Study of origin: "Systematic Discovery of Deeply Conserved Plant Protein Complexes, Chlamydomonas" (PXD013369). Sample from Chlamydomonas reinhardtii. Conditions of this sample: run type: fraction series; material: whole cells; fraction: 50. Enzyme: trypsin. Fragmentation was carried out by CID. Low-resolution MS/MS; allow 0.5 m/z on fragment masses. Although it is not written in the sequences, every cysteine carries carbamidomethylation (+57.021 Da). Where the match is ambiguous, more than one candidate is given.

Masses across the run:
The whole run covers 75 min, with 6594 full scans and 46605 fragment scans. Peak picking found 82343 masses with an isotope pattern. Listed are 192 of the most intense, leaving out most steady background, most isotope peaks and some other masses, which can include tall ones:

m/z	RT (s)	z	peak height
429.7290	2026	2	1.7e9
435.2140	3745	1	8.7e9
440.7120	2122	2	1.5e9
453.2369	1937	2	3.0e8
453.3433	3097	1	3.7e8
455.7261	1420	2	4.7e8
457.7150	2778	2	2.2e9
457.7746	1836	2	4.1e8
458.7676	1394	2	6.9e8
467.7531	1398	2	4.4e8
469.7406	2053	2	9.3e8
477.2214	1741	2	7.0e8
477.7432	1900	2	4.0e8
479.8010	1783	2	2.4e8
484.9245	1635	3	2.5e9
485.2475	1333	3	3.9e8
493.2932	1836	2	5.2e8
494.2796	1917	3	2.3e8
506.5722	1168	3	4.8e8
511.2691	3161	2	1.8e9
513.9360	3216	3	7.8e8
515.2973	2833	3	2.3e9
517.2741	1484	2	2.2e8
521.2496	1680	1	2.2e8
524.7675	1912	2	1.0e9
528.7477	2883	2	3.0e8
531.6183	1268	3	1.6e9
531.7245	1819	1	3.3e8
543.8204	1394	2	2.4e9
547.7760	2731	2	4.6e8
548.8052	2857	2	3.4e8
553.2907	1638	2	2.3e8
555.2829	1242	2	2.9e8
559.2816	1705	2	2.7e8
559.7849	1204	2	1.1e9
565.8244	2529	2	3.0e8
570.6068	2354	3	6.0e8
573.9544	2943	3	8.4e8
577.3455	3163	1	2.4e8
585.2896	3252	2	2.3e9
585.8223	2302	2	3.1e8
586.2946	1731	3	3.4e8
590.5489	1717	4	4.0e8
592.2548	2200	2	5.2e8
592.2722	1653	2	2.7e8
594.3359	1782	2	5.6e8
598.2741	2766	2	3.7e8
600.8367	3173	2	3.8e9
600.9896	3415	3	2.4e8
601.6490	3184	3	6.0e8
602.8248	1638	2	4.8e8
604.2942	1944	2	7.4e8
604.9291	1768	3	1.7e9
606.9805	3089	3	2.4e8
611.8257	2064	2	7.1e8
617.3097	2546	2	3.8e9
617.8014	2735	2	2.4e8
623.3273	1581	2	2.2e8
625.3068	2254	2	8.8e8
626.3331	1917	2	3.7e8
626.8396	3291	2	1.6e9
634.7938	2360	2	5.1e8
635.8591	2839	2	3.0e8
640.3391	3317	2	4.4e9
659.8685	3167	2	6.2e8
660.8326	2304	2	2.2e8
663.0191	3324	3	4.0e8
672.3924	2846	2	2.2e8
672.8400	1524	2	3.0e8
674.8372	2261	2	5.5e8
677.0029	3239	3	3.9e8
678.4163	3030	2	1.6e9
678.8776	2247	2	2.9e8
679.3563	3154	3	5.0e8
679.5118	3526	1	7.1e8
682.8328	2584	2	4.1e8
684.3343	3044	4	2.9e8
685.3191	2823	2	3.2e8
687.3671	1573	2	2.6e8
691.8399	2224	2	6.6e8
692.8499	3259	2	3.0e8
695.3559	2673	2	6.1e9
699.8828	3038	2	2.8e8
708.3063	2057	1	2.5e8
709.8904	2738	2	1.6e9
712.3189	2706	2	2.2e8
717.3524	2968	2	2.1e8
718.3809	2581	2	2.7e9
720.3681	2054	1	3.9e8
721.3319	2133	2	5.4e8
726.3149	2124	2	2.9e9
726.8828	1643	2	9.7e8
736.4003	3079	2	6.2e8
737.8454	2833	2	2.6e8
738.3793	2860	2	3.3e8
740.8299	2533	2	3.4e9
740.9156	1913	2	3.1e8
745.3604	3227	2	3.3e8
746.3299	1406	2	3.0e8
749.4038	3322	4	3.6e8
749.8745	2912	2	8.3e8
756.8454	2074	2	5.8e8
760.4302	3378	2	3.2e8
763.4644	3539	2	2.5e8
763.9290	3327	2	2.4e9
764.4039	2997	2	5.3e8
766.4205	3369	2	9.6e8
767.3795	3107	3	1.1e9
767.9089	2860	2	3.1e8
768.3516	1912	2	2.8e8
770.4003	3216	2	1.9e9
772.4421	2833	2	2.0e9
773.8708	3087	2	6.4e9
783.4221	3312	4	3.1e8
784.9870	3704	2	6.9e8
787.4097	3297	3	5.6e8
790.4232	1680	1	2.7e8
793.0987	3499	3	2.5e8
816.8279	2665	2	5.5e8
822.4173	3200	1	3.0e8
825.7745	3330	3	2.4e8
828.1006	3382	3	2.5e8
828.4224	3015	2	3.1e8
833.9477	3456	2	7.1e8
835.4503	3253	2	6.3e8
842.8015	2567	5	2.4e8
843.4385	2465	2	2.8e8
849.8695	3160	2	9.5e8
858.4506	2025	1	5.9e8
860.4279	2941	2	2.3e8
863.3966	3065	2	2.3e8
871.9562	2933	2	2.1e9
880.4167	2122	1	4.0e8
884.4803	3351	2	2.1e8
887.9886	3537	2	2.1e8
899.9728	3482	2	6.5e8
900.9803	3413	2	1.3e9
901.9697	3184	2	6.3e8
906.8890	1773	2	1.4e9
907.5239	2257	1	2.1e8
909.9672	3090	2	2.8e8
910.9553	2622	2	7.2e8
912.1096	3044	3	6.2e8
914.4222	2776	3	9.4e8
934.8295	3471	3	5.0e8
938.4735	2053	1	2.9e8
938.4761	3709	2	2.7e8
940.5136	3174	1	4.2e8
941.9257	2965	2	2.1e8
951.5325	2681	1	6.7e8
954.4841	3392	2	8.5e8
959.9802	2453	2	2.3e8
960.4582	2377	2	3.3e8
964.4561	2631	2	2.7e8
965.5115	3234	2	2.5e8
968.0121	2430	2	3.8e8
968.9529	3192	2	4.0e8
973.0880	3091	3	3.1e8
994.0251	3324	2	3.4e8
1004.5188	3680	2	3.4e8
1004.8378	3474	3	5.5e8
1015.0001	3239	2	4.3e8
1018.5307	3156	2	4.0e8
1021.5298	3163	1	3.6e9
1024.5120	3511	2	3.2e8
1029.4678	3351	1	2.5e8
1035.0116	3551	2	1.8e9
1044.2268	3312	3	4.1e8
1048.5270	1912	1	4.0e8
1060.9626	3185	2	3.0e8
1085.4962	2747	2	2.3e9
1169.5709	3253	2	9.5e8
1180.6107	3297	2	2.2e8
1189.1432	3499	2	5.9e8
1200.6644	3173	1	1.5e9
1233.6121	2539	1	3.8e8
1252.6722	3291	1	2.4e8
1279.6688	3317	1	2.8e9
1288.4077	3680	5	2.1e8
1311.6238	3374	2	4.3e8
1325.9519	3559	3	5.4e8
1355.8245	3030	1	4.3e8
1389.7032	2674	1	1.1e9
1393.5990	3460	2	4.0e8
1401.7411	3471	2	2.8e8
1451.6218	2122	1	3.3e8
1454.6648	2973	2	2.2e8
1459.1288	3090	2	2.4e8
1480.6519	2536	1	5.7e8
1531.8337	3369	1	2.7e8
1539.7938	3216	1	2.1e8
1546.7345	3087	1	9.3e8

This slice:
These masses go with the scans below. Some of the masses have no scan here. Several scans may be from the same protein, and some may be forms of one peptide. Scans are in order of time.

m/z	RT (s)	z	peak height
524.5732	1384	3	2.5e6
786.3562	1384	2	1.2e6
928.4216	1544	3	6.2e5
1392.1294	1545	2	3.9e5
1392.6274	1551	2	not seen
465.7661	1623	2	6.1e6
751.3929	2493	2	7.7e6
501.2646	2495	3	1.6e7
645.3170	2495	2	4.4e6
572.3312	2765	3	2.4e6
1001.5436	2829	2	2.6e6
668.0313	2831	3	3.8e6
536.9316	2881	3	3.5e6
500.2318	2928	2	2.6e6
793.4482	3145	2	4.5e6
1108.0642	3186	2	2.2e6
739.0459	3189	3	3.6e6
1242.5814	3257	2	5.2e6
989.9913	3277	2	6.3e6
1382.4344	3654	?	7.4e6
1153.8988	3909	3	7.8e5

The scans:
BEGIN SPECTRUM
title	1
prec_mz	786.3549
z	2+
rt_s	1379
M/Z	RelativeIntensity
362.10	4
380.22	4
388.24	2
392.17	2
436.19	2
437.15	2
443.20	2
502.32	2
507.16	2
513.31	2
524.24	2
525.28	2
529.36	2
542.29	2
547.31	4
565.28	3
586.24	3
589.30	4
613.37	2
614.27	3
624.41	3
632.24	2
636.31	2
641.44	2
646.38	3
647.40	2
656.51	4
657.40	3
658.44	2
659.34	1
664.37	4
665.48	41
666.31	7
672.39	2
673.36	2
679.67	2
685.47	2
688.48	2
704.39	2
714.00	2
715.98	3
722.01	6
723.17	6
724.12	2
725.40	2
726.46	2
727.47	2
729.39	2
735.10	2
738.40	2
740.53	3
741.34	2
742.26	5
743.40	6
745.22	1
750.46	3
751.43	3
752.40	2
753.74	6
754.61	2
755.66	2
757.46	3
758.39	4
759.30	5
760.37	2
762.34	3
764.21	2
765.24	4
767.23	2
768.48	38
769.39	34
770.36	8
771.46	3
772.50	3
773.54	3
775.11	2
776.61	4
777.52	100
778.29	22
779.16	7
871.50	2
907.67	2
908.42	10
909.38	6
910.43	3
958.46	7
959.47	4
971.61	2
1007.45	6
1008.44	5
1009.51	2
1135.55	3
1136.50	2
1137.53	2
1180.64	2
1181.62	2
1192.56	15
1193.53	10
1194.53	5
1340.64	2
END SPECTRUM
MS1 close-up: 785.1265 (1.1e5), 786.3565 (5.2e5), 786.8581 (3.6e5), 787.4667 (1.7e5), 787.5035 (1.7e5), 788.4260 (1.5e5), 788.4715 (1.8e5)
Annotation: 380.22 is b3, 547.31 is b5-H2O, 565.28 is b5, 646.38 is b6-H2O, 664.37 is b6, 665.48 is y11^2 or y5, 762.34 is y6-NH3, 777.52 is precursor-H2O^2, 908.42 is y7, 909.38 is y7 M+1, 1007.45 is y8, 1008.44 is y8 M+1, 1135.55 is y9, 1136.50 is y9 M+1, 1192.56 is y10, 1193.53 is y10 M+1
Best match: ELHGQVENCLCGR [0.99]
Protein: protein-serine/threonine phosphatase (CHLRE_04g218150v5, A0A2K3DU16)

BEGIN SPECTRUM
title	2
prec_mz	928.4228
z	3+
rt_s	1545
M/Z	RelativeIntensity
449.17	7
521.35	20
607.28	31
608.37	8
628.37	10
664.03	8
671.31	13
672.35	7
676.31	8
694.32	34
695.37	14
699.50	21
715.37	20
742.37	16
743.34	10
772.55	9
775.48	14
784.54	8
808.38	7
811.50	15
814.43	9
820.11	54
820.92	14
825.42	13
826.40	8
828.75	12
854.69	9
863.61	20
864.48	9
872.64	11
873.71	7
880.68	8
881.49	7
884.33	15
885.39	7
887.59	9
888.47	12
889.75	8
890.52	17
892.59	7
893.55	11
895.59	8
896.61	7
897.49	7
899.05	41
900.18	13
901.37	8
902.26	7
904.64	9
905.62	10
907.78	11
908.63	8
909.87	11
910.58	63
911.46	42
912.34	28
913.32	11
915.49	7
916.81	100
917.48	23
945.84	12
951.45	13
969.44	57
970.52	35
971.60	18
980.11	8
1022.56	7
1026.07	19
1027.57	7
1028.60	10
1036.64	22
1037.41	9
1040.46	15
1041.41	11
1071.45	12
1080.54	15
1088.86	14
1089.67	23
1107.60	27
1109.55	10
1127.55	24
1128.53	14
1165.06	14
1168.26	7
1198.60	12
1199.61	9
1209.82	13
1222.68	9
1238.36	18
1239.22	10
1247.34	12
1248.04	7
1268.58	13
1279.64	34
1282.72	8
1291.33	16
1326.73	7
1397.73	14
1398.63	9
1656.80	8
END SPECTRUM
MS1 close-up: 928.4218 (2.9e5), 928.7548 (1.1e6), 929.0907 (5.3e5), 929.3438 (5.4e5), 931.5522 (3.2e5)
Annotation: 449.17 is y5, 607.28 is y7, 608.37 is y7 M+1, 664.03 is b16^2, 671.31 is b8, 672.35 is b8 M+1, 676.31 is y8-H2O, 694.32 is y8, 695.37 is y8 M+1, 699.50 is b17^2, 742.37 is b9, 743.34 is b9 M+1, 808.38 is y9-NH3, 820.11 is b20-H2O^2, 825.42 is y9, 826.40 is y9 M+1, 863.61 is b21-H2O^2, 872.64 is b21^2, 899.05 is b22-H2O^2, 951.45 is y11-H2O, 969.44 is y11, 970.52 is y11 M+1, 980.11 is b24^2, 1022.56 is y12-H2O, 1027.57 is b12, 1036.64 is b25-H2O^2, 1040.46 is y12, 1041.41 is y12 M+1, 1127.55 is y13, 1128.53 is y13 M+1, 1168.26 is b28^2, 1198.60 is y14 or b14, 1247.34 is b30^2, 1397.73 is b17, 1398.63 is b17 M+1, 1656.80 is b20
Best match: LPGSSSAAAGNNGNGAASTASAGSMSGTTGSGK [0.90]
Protein: protein-serine/threonine phosphatase (CHLRE_04g218150v5, A0A2K3DU16)

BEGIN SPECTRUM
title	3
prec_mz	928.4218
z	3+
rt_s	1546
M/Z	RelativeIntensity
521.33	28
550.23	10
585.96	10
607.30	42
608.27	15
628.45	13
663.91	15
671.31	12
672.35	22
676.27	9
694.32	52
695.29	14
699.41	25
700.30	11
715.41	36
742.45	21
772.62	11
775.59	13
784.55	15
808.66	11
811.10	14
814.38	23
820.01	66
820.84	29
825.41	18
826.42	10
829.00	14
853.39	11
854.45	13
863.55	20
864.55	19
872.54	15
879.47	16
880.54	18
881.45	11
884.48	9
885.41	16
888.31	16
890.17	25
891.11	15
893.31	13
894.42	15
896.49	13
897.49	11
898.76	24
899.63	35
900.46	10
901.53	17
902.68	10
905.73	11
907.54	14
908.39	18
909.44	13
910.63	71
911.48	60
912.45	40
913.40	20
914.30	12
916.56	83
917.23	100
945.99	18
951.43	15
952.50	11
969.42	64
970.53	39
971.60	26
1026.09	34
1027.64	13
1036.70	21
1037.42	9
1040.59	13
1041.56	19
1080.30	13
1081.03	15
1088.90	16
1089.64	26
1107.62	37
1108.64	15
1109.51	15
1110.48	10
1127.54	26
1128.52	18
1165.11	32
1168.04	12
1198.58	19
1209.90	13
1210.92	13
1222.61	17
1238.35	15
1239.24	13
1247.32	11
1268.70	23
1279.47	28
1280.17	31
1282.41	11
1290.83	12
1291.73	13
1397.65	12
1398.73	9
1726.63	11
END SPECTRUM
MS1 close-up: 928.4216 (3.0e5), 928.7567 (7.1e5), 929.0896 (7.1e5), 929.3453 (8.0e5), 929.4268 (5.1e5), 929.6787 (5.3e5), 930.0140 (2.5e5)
Same precursor as scan 2 and at about the same time. Shared peaks include that scan's b28^2, b30^2, y7, y8, y9, y11, y12 and y13.
Annotation: 550.23 is y6, 607.30 is y7, 608.27 is y7 M+1, 663.91 is b16^2, 671.31 is b8, 694.32 is y8, 695.29 is y8 M+1, 699.41 is b17^2, 742.45 is b9, 784.55 is b19-H2O^2 or y19-H2O^2, 820.01 is b20-H2O^2, 825.41 is y9, 826.42 is y9 M+1, 829.00 is b20^2, 863.55 is b21-H2O^2, 872.54 is b21^2, 885.41 is a11, 894.42 is y10-H2O, 912.45 is y10, 951.43 is y11-H2O, 952.50 is y11-H2O M+1, 969.42 is y11, 970.53 is y11 M+1, 1040.59 is y12, 1088.90 is b26^2, 1109.51 is y13-H2O, 1127.54 is y13, 1128.52 is y13 M+1, 1168.04 is b28^2, 1198.58 is y14 or b14, 1247.32 is b30^2, 1290.83 is b31^2, 1397.65 is b17, 1398.73 is b17 M+1
Best match: LPGSSSAAAGNNGNGAASTASAGSMSGTTGSGK [0.90]
Protein: protein-serine/threonine phosphatase (CHLRE_04g218150v5, A0A2K3DU16)

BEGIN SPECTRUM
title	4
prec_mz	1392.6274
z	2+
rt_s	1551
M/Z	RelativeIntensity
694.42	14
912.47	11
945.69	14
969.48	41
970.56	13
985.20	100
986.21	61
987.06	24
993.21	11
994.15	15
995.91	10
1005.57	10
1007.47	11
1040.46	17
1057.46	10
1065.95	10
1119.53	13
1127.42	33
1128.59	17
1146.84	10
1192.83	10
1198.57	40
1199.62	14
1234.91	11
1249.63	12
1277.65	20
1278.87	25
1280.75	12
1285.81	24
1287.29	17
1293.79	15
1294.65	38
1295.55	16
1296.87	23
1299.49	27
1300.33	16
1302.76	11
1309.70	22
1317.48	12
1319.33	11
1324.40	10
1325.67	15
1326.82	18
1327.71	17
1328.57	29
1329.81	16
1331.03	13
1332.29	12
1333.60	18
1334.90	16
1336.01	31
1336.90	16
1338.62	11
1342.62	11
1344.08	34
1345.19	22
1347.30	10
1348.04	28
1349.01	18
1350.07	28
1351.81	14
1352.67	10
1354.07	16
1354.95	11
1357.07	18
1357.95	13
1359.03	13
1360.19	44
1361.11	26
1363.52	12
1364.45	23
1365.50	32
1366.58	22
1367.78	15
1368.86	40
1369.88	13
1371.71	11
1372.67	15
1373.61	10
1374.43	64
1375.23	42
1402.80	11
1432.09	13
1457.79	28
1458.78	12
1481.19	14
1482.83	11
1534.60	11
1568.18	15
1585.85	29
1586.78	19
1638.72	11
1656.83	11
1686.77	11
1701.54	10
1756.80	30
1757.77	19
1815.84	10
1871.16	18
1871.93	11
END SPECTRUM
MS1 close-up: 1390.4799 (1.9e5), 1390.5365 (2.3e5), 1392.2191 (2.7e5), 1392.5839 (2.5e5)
Compared with scan 2, this peptide measures about 0.99 Da heavier. Shared peaks include that scan's y8, y11, y12 and y13.
Annotation: 694.42 is y8, 912.47 is y10, 969.48 is y11, 970.56 is y11 M+1, 1040.46 is y12, 1127.42 is y13, 1128.59 is y13 M+1, 1198.57 is y14, 1299.49 is y15, 1300.33 is y15 M+1, 1309.70 is b16-H2O, 1336.01 is y32^2, 1457.79 is y17, 1458.78 is y17 M+1, 1585.85 is y19, 1815.84 is b22
Best match: LPGSSSAAAGNNGN[+0.9840]GAASTASAGSMSGTTGSGK [0.55]; or LPGSSSAAAGNN[+0.9840]GNGAASTASAGSMSGTTGSGK [0.25]; or another sequence or form [0.20]
Protein: protein-serine/threonine phosphatase (CHLRE_04g218150v5, A0A2K3DU16), if the peptide is right

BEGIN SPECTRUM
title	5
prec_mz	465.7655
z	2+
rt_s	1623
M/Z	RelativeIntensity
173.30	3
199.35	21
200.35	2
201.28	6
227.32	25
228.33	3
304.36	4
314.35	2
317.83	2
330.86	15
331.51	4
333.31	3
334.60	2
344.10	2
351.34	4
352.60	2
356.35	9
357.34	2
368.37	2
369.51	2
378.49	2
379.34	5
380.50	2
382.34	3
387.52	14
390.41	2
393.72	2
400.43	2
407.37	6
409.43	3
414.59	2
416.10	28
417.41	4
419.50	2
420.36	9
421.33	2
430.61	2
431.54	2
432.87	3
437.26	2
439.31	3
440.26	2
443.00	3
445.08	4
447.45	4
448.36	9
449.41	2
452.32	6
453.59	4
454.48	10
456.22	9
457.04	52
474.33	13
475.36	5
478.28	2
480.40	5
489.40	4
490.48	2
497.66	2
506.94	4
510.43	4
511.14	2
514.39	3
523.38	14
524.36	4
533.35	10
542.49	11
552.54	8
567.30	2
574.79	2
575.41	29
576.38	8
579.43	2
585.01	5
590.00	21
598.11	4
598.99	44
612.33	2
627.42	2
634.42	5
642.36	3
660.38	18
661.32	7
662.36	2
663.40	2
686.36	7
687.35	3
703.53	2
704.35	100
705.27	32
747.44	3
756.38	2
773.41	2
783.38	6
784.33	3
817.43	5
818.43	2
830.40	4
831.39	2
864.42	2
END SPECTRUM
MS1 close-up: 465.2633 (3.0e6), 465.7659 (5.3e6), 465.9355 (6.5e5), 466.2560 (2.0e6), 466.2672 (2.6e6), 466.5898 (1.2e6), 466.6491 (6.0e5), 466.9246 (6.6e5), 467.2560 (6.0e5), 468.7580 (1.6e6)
Annotation: 199.35 is a2, 227.32 is b2, 304.36 is y2, 356.35 is b3, 357.34 is b3 M+1, 417.41 is y3, 439.31 is b4-H2O, 457.04 is precursor-H2O^2, 474.33 is y4, 475.36 is y4 M+1, 514.39 is b5, 575.41 is y5, 576.38 is y5 M+1, 686.36 is y6-H2O, 704.35 is y6, 705.27 is y6 M+1, 817.43 is y7, 818.43 is y7 M+1
Best match: LLETGIER [0.99]
Protein: protein-serine/threonine phosphatase (CHLRE_04g218150v5, A0A2K3DU16)

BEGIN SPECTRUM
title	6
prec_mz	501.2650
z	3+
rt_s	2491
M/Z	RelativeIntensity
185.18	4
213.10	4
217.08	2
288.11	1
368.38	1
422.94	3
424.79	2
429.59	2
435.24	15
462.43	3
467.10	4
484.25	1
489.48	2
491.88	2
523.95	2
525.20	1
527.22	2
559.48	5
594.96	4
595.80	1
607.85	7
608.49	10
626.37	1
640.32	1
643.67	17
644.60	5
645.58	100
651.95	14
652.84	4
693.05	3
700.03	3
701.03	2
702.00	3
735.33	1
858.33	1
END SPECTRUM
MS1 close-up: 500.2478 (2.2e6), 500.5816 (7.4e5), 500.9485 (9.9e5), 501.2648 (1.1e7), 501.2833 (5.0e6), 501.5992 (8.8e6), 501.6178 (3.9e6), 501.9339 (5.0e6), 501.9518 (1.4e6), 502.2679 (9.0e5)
Annotation: 185.18 is a2, 213.10 is b2, 422.94 is y7^2, 527.22 is y4, 559.48 is y10^2, 594.96 is y11^2, 608.49 is y5-H2O, 645.58 is y12^2, 693.05 is y13-H2O^2, 702.00 is y13^2
Best match: VITAASDFAVWHGK [0.99]
Protein: ATP-dependent Clp protease ATP-binding subunit CLPT4, chloroplastic (CLPT4, A8J353)

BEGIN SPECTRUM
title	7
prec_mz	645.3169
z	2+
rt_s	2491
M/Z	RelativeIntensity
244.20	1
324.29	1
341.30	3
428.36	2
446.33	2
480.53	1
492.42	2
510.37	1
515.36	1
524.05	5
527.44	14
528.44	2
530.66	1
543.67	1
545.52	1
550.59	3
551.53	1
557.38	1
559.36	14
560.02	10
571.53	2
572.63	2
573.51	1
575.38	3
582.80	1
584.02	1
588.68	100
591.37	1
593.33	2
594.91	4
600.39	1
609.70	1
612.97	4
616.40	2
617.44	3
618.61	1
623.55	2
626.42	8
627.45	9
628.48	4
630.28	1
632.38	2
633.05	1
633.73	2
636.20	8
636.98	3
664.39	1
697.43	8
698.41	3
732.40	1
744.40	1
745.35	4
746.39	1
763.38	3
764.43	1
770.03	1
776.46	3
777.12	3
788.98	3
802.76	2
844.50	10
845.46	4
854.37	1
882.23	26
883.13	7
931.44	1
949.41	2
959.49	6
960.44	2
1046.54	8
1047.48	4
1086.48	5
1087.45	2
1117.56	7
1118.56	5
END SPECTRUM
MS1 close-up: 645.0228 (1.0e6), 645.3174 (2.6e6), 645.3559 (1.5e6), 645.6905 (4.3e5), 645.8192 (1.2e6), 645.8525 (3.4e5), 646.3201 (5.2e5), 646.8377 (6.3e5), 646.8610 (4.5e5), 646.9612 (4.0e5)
Against scan 6, this peptide measures about 212.15 Da lighter. The two peak together, so the shorter may have broken off the longer in the ion source. Shared peaks include scan 6's y4, y10^2 and y11^2.
Annotation: 341.30 is y3, 446.33 is b5, 527.44 is y4, 528.44 is y4 M+1, 559.36 is y10^2, 575.38 is b6-H2O, 594.91 is y11^2, 626.42 is y5, 697.43 is y6, 698.41 is y6 M+1, 745.35 is b8-H2O, 746.39 is b8-H2O M+1, 763.38 is b8, 764.43 is b8 M+1, 844.50 is y7, 845.46 is y7 M+1, 959.49 is y8, 960.44 is y8 M+1, 1046.54 is y9, 1047.48 is y9 M+1, 1086.48 is b10, 1087.45 is b10 M+1, 1117.56 is y10, 1118.56 is y10 M+1
Best match: TAASDFAVWHGK [0.99]
Protein: ATP-dependent Clp protease ATP-binding subunit CLPT4, chloroplastic (CLPT4, A8J353)

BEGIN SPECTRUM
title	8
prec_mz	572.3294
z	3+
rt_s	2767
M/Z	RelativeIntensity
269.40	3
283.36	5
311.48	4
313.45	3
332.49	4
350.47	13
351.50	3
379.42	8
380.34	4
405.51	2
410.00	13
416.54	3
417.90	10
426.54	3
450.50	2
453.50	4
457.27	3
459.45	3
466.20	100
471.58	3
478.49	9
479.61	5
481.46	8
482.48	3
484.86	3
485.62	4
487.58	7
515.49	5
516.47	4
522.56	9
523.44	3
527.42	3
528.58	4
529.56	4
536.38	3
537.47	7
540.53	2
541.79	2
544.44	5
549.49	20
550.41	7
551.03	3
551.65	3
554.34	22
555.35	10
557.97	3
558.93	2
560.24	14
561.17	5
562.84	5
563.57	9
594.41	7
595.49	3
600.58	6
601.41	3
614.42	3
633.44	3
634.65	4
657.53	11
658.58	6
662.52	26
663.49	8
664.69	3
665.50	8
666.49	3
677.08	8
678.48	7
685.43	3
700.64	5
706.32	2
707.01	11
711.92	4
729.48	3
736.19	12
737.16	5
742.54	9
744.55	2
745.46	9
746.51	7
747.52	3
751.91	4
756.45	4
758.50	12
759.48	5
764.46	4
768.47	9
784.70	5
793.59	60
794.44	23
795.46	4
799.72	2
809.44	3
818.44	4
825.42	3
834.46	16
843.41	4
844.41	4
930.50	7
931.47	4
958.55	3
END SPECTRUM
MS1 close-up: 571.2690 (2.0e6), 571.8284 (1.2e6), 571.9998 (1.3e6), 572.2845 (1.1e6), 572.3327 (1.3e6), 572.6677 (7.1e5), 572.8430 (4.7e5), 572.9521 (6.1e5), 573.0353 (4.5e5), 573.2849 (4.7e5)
Annotation: 657.53 is y6, 658.58 is y6 M+1, 685.43 is b7, 736.19 is y15^2, 756.45 is b8, 758.50 is y7, 759.48 is y7 M+1, 793.59 is y16^2, 843.41 is b9, 958.55 is y9
Best match: KDAAEVAASLTGLALKR via the M+1 peak [0.90]
Protein: protein-serine/threonine phosphatase (CHLRE_04g218150v5, A0A2K3DU16)

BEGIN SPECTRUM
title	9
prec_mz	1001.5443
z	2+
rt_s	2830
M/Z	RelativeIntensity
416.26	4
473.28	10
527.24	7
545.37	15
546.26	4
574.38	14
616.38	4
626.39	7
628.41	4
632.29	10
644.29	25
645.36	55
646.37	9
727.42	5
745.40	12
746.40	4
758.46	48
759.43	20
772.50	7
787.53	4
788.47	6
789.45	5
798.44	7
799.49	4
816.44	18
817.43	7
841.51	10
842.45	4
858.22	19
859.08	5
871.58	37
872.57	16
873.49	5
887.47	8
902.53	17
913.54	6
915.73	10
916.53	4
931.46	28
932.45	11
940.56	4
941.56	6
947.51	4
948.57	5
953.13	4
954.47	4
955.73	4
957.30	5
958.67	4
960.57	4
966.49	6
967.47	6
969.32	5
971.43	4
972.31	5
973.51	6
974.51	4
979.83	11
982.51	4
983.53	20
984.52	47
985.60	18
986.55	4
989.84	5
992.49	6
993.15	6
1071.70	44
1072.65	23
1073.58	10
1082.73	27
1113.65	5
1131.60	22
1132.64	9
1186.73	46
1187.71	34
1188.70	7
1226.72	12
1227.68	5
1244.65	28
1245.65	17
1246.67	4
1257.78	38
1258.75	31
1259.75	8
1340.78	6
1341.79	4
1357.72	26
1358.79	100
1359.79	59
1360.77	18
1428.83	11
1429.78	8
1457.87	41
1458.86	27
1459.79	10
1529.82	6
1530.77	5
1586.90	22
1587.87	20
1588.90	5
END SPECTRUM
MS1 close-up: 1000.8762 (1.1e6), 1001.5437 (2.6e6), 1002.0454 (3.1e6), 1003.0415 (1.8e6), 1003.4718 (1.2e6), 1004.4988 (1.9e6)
Annotation: 473.28 is y5, 527.24 is b5-H2O, 545.37 is b5, 546.26 is b5 M+1, 574.38 is y6, 616.38 is a6, 626.39 is b6-H2O, 628.41 is y7-NH3, 644.29 is b6, 645.36 is y7, 646.37 is y7 M+1, 727.42 is b7-H2O, 745.40 is b7, 746.40 is b7 M+1, 758.46 is y8, 759.43 is y8 M+1, 788.47 is a8, 798.44 is b8-H2O, 816.44 is b8, 817.43 is b8 M+1, 858.22 is y17^2, 871.58 is y9, 872.57 is y9 M+1, 913.54 is b9-H2O, 915.73 is y18^2, 931.46 is b9, 932.45 is b9 M+1, 984.52 is y10, 985.60 is y10 M+1, 1071.70 is y11, 1072.65 is y11 M+1, 1113.65 is b11-H2O, 1131.60 is b11, 1132.64 is b11 M+1, 1186.73 is y12, 1187.71 is y12 M+1, 1226.72 is b12-H2O, 1244.65 is b12, 1245.65 is b12 M+1, 1257.78 is y13, 1258.75 is y13 M+1, 1357.72 is b13, 1358.79 is y14, 1359.79 is y14 M+1, 1428.83 is b14, 1429.78 is b14 M+1, 1457.87 is y15, 1458.86 is y15 M+1, 1529.82 is b15, 1530.77 is b15 M+1, 1586.90 is y16 or b16
Best match: TADKEVTADSLIIATGAVAR [0.99]
Protein: Thioredoxin reductase (CHLRE_07g355600v5, A0A2K3DLM9)

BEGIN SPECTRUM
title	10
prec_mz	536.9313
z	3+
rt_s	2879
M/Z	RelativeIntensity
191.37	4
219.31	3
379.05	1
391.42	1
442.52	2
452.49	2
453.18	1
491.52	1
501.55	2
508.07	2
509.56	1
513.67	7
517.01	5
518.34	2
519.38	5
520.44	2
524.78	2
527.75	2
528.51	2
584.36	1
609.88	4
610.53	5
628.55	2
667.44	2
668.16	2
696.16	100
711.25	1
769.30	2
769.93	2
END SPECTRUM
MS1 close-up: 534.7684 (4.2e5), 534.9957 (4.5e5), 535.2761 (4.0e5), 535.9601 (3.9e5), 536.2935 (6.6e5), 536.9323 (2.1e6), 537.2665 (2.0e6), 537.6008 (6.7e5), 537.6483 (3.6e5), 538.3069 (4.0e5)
Annotation: 191.37 is a2, 219.31 is b2, 442.52 is y4, 452.49 is y8^2, 513.67 is y13^3, 517.01 is y9^2, 609.88 is y10^2, 628.55 is y6, 667.44 is y11^2, 696.16 is y12^2
Best match: AFGDWEFKGEGLPR [0.99]
Protein: protein-serine/threonine phosphatase (CHLRE_04g218150v5, A0A2K3DU16)

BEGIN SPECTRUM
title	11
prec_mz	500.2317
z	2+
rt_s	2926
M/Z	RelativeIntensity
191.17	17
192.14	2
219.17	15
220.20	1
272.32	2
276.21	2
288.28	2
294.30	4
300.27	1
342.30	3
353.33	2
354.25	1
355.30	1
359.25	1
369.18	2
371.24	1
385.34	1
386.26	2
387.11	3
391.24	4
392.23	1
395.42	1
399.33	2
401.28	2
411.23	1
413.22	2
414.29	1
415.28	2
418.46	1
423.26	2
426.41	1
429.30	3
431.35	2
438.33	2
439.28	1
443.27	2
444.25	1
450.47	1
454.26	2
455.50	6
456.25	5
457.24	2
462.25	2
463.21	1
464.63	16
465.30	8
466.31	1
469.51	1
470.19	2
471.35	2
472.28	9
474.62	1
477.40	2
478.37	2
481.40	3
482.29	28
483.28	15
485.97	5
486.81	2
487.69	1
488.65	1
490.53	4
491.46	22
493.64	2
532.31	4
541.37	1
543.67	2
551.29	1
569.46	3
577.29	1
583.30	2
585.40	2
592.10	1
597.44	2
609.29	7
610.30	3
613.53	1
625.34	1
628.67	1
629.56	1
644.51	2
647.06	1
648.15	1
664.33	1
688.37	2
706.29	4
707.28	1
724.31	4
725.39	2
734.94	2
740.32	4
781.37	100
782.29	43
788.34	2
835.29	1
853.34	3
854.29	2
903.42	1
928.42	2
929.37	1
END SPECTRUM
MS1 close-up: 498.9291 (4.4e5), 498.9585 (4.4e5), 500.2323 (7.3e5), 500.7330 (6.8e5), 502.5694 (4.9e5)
Annotation: 191.17 is a2, 219.17 is b2, 294.30 is y2, 464.63 is y7^2, 491.46 is precursor-H2O^2, 609.29 is y4, 610.30 is y4 M+1, 688.37 is b6-H2O, 724.31 is y5, 725.39 is y5 M+1, 781.37 is y6, 782.29 is y6 M+1, 853.34 is b7, 854.29 is b7 M+1, 928.42 is y7, 929.37 is y7 M+1
Best match: AFGDWEFK [0.99]
Protein: protein-serine/threonine phosphatase (CHLRE_04g218150v5, A0A2K3DU16)

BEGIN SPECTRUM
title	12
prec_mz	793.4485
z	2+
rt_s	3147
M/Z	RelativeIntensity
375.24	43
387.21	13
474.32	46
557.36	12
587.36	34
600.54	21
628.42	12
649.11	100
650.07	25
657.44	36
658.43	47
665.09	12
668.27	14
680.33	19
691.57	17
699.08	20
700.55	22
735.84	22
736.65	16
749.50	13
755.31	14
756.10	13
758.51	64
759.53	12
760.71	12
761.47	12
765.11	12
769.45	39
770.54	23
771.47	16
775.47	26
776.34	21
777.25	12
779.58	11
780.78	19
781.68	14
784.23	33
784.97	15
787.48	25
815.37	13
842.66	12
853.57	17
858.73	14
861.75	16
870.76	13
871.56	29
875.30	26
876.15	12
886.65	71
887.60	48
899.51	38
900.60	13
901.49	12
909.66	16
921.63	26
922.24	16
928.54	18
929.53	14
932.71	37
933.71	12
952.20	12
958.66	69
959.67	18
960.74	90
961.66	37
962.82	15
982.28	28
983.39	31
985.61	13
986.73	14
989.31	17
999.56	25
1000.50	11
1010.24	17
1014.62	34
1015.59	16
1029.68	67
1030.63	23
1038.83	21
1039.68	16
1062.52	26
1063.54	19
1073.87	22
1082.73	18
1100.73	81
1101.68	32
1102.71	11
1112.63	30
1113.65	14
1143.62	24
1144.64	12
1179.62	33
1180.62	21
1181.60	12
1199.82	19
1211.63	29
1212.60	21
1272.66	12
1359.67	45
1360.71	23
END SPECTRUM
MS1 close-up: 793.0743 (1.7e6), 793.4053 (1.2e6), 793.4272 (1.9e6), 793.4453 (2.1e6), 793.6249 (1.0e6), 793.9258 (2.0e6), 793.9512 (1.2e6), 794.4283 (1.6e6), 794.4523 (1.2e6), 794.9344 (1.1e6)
Annotation: 387.21 is b4, 557.36 is b6, 600.54 is y5 or y12^2, 628.42 is b7, 657.44 is y6, 665.09 is y13^2, 700.55 is y14^2, 758.51 is y7, 759.53 is y7 M+1, 784.23 is precursor-H2O^2, 853.57 is y8-H2O, 871.56 is y8, 958.66 is y9, 959.67 is y9 M+1, 1029.68 is y10, 1030.63 is y10 M+1, 1082.73 is y11-H2O, 1100.73 is y11, 1101.68 is y11 M+1, 1199.82 is y12
Best match: DAAEVAASLTGLALKR [0.99]
Protein: protein-serine/threonine phosphatase (CHLRE_04g218150v5, A0A2K3DU16)

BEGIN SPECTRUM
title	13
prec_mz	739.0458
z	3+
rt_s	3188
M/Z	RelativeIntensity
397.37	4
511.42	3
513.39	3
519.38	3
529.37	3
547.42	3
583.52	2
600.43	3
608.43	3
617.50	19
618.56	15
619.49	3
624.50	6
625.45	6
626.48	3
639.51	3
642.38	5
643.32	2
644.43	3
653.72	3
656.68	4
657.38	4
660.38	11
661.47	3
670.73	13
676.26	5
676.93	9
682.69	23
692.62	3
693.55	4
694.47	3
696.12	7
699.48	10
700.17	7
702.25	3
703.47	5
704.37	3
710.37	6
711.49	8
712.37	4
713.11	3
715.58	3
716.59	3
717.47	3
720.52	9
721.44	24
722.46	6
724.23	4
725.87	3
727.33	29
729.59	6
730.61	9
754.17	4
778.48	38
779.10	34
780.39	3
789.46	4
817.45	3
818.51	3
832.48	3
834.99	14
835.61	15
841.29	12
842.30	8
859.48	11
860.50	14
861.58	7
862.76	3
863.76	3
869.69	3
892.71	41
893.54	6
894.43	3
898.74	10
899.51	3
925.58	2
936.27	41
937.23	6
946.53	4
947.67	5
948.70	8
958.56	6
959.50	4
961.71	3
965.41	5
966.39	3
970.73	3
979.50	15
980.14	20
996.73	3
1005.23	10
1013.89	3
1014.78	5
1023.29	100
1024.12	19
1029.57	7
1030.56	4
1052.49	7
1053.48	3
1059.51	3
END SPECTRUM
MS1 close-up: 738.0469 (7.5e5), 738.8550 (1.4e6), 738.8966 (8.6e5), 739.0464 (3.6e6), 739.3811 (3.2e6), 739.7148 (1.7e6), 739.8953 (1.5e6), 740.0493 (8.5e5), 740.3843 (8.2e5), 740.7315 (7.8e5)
Annotation: 660.38 is b7, 661.47 is b7 M+1, 682.69 is y19^3, 699.48 is y12^2, 730.61 is y6, 778.48 is y14^2, 817.45 is y7, 834.99 is y15^2, 892.71 is y16^2, 936.27 is y17^2, 946.53 is y8, 979.50 is y18^2, 1023.29 is y19^2, 1059.51 is y9
Best match: GISSSDISAPQLIESFHLADK [0.99]
Protein: protein-serine/threonine phosphatase (CHLRE_04g218150v5, A0A2K3DU16)

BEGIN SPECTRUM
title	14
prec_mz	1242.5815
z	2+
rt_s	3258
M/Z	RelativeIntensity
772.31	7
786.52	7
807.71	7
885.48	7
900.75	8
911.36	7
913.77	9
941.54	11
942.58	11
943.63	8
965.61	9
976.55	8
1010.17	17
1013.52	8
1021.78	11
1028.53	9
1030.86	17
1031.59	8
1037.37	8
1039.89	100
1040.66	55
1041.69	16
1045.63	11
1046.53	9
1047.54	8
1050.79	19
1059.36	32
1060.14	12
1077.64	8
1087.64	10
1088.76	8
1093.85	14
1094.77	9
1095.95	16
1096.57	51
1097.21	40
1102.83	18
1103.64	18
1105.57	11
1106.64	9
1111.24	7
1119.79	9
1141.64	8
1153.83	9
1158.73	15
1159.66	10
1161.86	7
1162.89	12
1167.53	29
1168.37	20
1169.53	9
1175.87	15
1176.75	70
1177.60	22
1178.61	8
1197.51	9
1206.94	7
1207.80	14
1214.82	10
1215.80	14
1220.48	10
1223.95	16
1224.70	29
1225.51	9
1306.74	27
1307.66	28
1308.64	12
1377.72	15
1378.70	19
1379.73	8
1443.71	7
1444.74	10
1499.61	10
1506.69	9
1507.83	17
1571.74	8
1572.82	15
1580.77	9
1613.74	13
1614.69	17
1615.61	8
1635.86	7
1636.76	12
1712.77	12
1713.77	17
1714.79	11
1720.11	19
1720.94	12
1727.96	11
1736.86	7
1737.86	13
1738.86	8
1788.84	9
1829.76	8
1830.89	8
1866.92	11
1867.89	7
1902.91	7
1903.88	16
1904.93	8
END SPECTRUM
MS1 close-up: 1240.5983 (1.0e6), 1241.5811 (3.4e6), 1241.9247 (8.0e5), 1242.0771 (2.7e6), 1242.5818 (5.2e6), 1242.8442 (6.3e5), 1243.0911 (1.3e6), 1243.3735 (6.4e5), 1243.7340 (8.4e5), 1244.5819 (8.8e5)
Annotation: 786.52 is b14^2, 911.36 is y8, 976.55 is b8, 1039.89 is y19^2 or y9, 1059.36 is b19^2, 1077.64 is a9, 1087.64 is b9-H2O, 1105.57 is b9, 1106.64 is b9 M+1, 1158.73 is b10-H2O, 1176.75 is b10, 1177.60 is b10 M+1, 1215.80 is b11-H2O, 1306.74 is y12, 1377.72 is y13, 1443.71 is b13, 1571.74 is b14, 1635.86 is y15, 1736.86 is y16, 1902.91 is b17
Best match: YQLPDETEEAGPLKSEDDVSFL via the M+2 peak [0.99]
Protein: ATP-dependent Clp protease ATP-binding subunit CLPT4, chloroplastic (CLPT4, A8J353)

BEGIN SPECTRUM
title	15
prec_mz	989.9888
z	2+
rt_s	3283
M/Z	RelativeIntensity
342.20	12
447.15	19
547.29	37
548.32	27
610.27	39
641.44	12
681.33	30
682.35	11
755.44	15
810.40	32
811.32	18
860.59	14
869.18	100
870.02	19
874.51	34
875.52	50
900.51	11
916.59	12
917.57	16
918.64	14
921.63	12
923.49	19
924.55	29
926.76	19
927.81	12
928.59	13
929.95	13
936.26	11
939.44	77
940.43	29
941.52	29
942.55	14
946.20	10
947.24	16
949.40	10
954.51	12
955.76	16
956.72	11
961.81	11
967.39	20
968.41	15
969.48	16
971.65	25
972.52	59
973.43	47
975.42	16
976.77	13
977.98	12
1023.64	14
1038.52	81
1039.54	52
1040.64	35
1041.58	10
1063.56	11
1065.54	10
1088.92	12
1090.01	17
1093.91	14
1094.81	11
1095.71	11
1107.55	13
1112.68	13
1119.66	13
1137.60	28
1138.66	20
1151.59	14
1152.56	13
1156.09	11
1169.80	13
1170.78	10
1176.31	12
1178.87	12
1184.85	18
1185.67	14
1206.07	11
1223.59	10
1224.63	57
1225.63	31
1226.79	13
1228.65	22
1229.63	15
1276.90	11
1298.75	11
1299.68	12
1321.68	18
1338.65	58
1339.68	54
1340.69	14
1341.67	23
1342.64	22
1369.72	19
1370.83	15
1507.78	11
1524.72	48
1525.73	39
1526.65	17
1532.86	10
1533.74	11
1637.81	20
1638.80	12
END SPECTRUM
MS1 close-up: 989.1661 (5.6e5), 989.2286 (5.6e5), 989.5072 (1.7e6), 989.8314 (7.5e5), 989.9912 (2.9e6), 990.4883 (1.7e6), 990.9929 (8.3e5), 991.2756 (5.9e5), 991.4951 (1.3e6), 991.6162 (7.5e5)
Annotation: 342.20 is b3, 447.15 is y4, 610.27 is y5, 641.44 is b5, 681.33 is y6, 682.35 is y6 M+1, 755.44 is b6, 810.40 is y7, 811.32 is y7 M+1, 869.18 is y15^2, 923.49 is b8-H2O, 924.55 is b8-NH3, 939.44 is y8, 940.43 is y8 M+1, 1038.52 is y9, 1039.54 is y9 M+1, 1137.60 is y10, 1138.66 is y10 M+1, 1151.59 is b10-H2O, 1224.63 is y11, 1225.63 is y11 M+1, 1298.75 is b11, 1338.65 is y12, 1339.68 is y12 M+1, 1369.72 is b12, 1370.83 is b12 M+1, 1524.72 is y13, 1525.73 is y13 M+1, 1532.86 is b13, 1533.74 is b13 M+1, 1637.81 is y14, 1638.80 is y14 M+1
Best match: IEVLWNSVVEEAYGNEK [0.99]
Protein: Thioredoxin reductase (CHLRE_07g355600v5, A0A2K3DLM9)

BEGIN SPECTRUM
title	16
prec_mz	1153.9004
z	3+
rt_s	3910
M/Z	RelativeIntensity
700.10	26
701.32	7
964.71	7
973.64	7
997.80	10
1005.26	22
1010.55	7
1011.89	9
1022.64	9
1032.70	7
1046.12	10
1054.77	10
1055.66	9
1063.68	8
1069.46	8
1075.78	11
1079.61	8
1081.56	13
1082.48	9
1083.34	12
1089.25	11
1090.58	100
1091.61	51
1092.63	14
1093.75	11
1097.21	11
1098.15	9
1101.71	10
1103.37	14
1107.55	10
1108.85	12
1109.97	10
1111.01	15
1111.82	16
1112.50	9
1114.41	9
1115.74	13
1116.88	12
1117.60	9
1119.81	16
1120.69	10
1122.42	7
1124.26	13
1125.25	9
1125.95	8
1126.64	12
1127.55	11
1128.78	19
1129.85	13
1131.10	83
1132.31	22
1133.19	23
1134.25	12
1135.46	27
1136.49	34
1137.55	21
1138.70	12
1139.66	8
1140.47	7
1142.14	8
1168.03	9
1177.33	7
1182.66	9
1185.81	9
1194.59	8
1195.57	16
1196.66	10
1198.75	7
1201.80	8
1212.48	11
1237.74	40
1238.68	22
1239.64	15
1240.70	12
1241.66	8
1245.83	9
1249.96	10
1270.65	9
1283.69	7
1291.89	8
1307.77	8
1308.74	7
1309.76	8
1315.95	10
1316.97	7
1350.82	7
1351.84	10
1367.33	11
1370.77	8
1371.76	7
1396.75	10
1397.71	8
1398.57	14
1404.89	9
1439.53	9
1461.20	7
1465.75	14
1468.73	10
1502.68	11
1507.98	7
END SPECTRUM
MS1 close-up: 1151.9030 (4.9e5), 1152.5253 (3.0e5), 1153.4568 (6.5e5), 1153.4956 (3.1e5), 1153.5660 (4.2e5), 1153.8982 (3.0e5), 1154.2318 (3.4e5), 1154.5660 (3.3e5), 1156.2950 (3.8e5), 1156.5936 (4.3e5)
Annotation: 997.80 is b19^2, 1079.61 is y20-H2O^2, 1081.56 is b9, 1082.48 is b9 M+1, 1090.58 is y9, 1091.61 is y9 M+1, 1111.82 is b21^2, 1124.26 is y21^2, 1194.59 is b10-H2O, 1195.57 is b10-NH3, 1196.66 is b10-NH3 M+1, 1212.48 is b10, 1237.74 is y10, 1238.68 is y10 M+1, 1283.69 is b11, 1350.82 is y11, 1396.75 is b12, 1397.71 is b12 M+1, 1404.89 is b26^2, 1465.75 is y12
Best match: DKMYSEDVLMALAAGGVLEDLFPDLNLSFER via the M+1 peak [0.90]
Protein: ATP-dependent Clp protease ATP-binding subunit CLPT4, chloroplastic (CLPT4, A8J353)

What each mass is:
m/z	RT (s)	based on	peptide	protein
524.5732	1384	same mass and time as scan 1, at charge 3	ELHGQVENCLCGR	protein-serine/threonine phosphatase (A0A2K3DU16)
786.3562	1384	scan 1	ELHGQVENCLCGR	protein-serine/threonine phosphatase (A0A2K3DU16)
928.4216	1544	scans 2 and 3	LPGSSSAAAGNNGNGAASTASAGSMSGTTGSGK	protein-serine/threonine phosphatase (A0A2K3DU16)
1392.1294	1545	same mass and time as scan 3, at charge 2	LPGSSSAAAGNNGNGAASTASAGSMSGTTGSGK	protein-serine/threonine phosphatase (A0A2K3DU16)
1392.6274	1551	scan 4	LPGSSSAAAGNNGN[+0.9840]GAASTASAGSMSGTTGSGK (uncertain)	protein-serine/threonine phosphatase (A0A2K3DU16), if the peptide is right
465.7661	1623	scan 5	LLETGIER	protein-serine/threonine phosphatase (A0A2K3DU16)
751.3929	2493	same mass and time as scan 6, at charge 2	VITAASDFAVWHGK	CLPT4
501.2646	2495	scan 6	VITAASDFAVWHGK	CLPT4
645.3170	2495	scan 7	TAASDFAVWHGK	CLPT4
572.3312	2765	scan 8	KDAAEVAASLTGLALKR via the M+1 peak	protein-serine/threonine phosphatase (A0A2K3DU16)
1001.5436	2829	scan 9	TADKEVTADSLIIATGAVAR	Thioredoxin reductase (A0A2K3DLM9)
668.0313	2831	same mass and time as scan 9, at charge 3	TADKEVTADSLIIATGAVAR	Thioredoxin reductase (A0A2K3DLM9)
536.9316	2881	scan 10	AFGDWEFKGEGLPR	protein-serine/threonine phosphatase (A0A2K3DU16)
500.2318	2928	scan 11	AFGDWEFK	protein-serine/threonine phosphatase (A0A2K3DU16)
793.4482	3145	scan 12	DAAEVAASLTGLALKR	protein-serine/threonine phosphatase (A0A2K3DU16)
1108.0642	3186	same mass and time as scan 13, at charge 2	GISSSDISAPQLIESFHLADK	protein-serine/threonine phosphatase (A0A2K3DU16)
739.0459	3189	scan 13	GISSSDISAPQLIESFHLADK	protein-serine/threonine phosphatase (A0A2K3DU16)
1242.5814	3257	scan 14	YQLPDETEEAGPLKSEDDVSFL via the M+2 peak	CLPT4
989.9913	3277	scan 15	IEVLWNSVVEEAYGNEK	Thioredoxin reductase (A0A2K3DLM9)
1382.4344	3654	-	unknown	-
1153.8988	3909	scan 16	DKMYSEDVLMALAAGGVLEDLFPDLNLSFER via the M+1 peak	CLPT4

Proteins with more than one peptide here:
- Scans 1, 2, 3, 5, 8, 10, 11, 12 and 13: 8 peptides of protein-serine/threonine phosphatase (CHLRE_04g218150v5, A0A2K3DU16). These scans cover residues 125-137, 144-197, 290-311 and 375-391 of its 436 residues. Scan 4 may belong here too.
- Scans 6, 7, 14 and 16: 4 peptides of ATP-dependent Clp protease ATP-binding subunit CLPT4, chloroplastic (CLPT4, A8J353). These scans cover residues 166-210 and 223-244 of its 244 residues.
- Scans 9 and 15: 2 peptides of Thioredoxin reductase (CHLRE_07g355600v5, A0A2K3DLM9). These scans cover residues 104-123 and 207-223 of its 346 residues.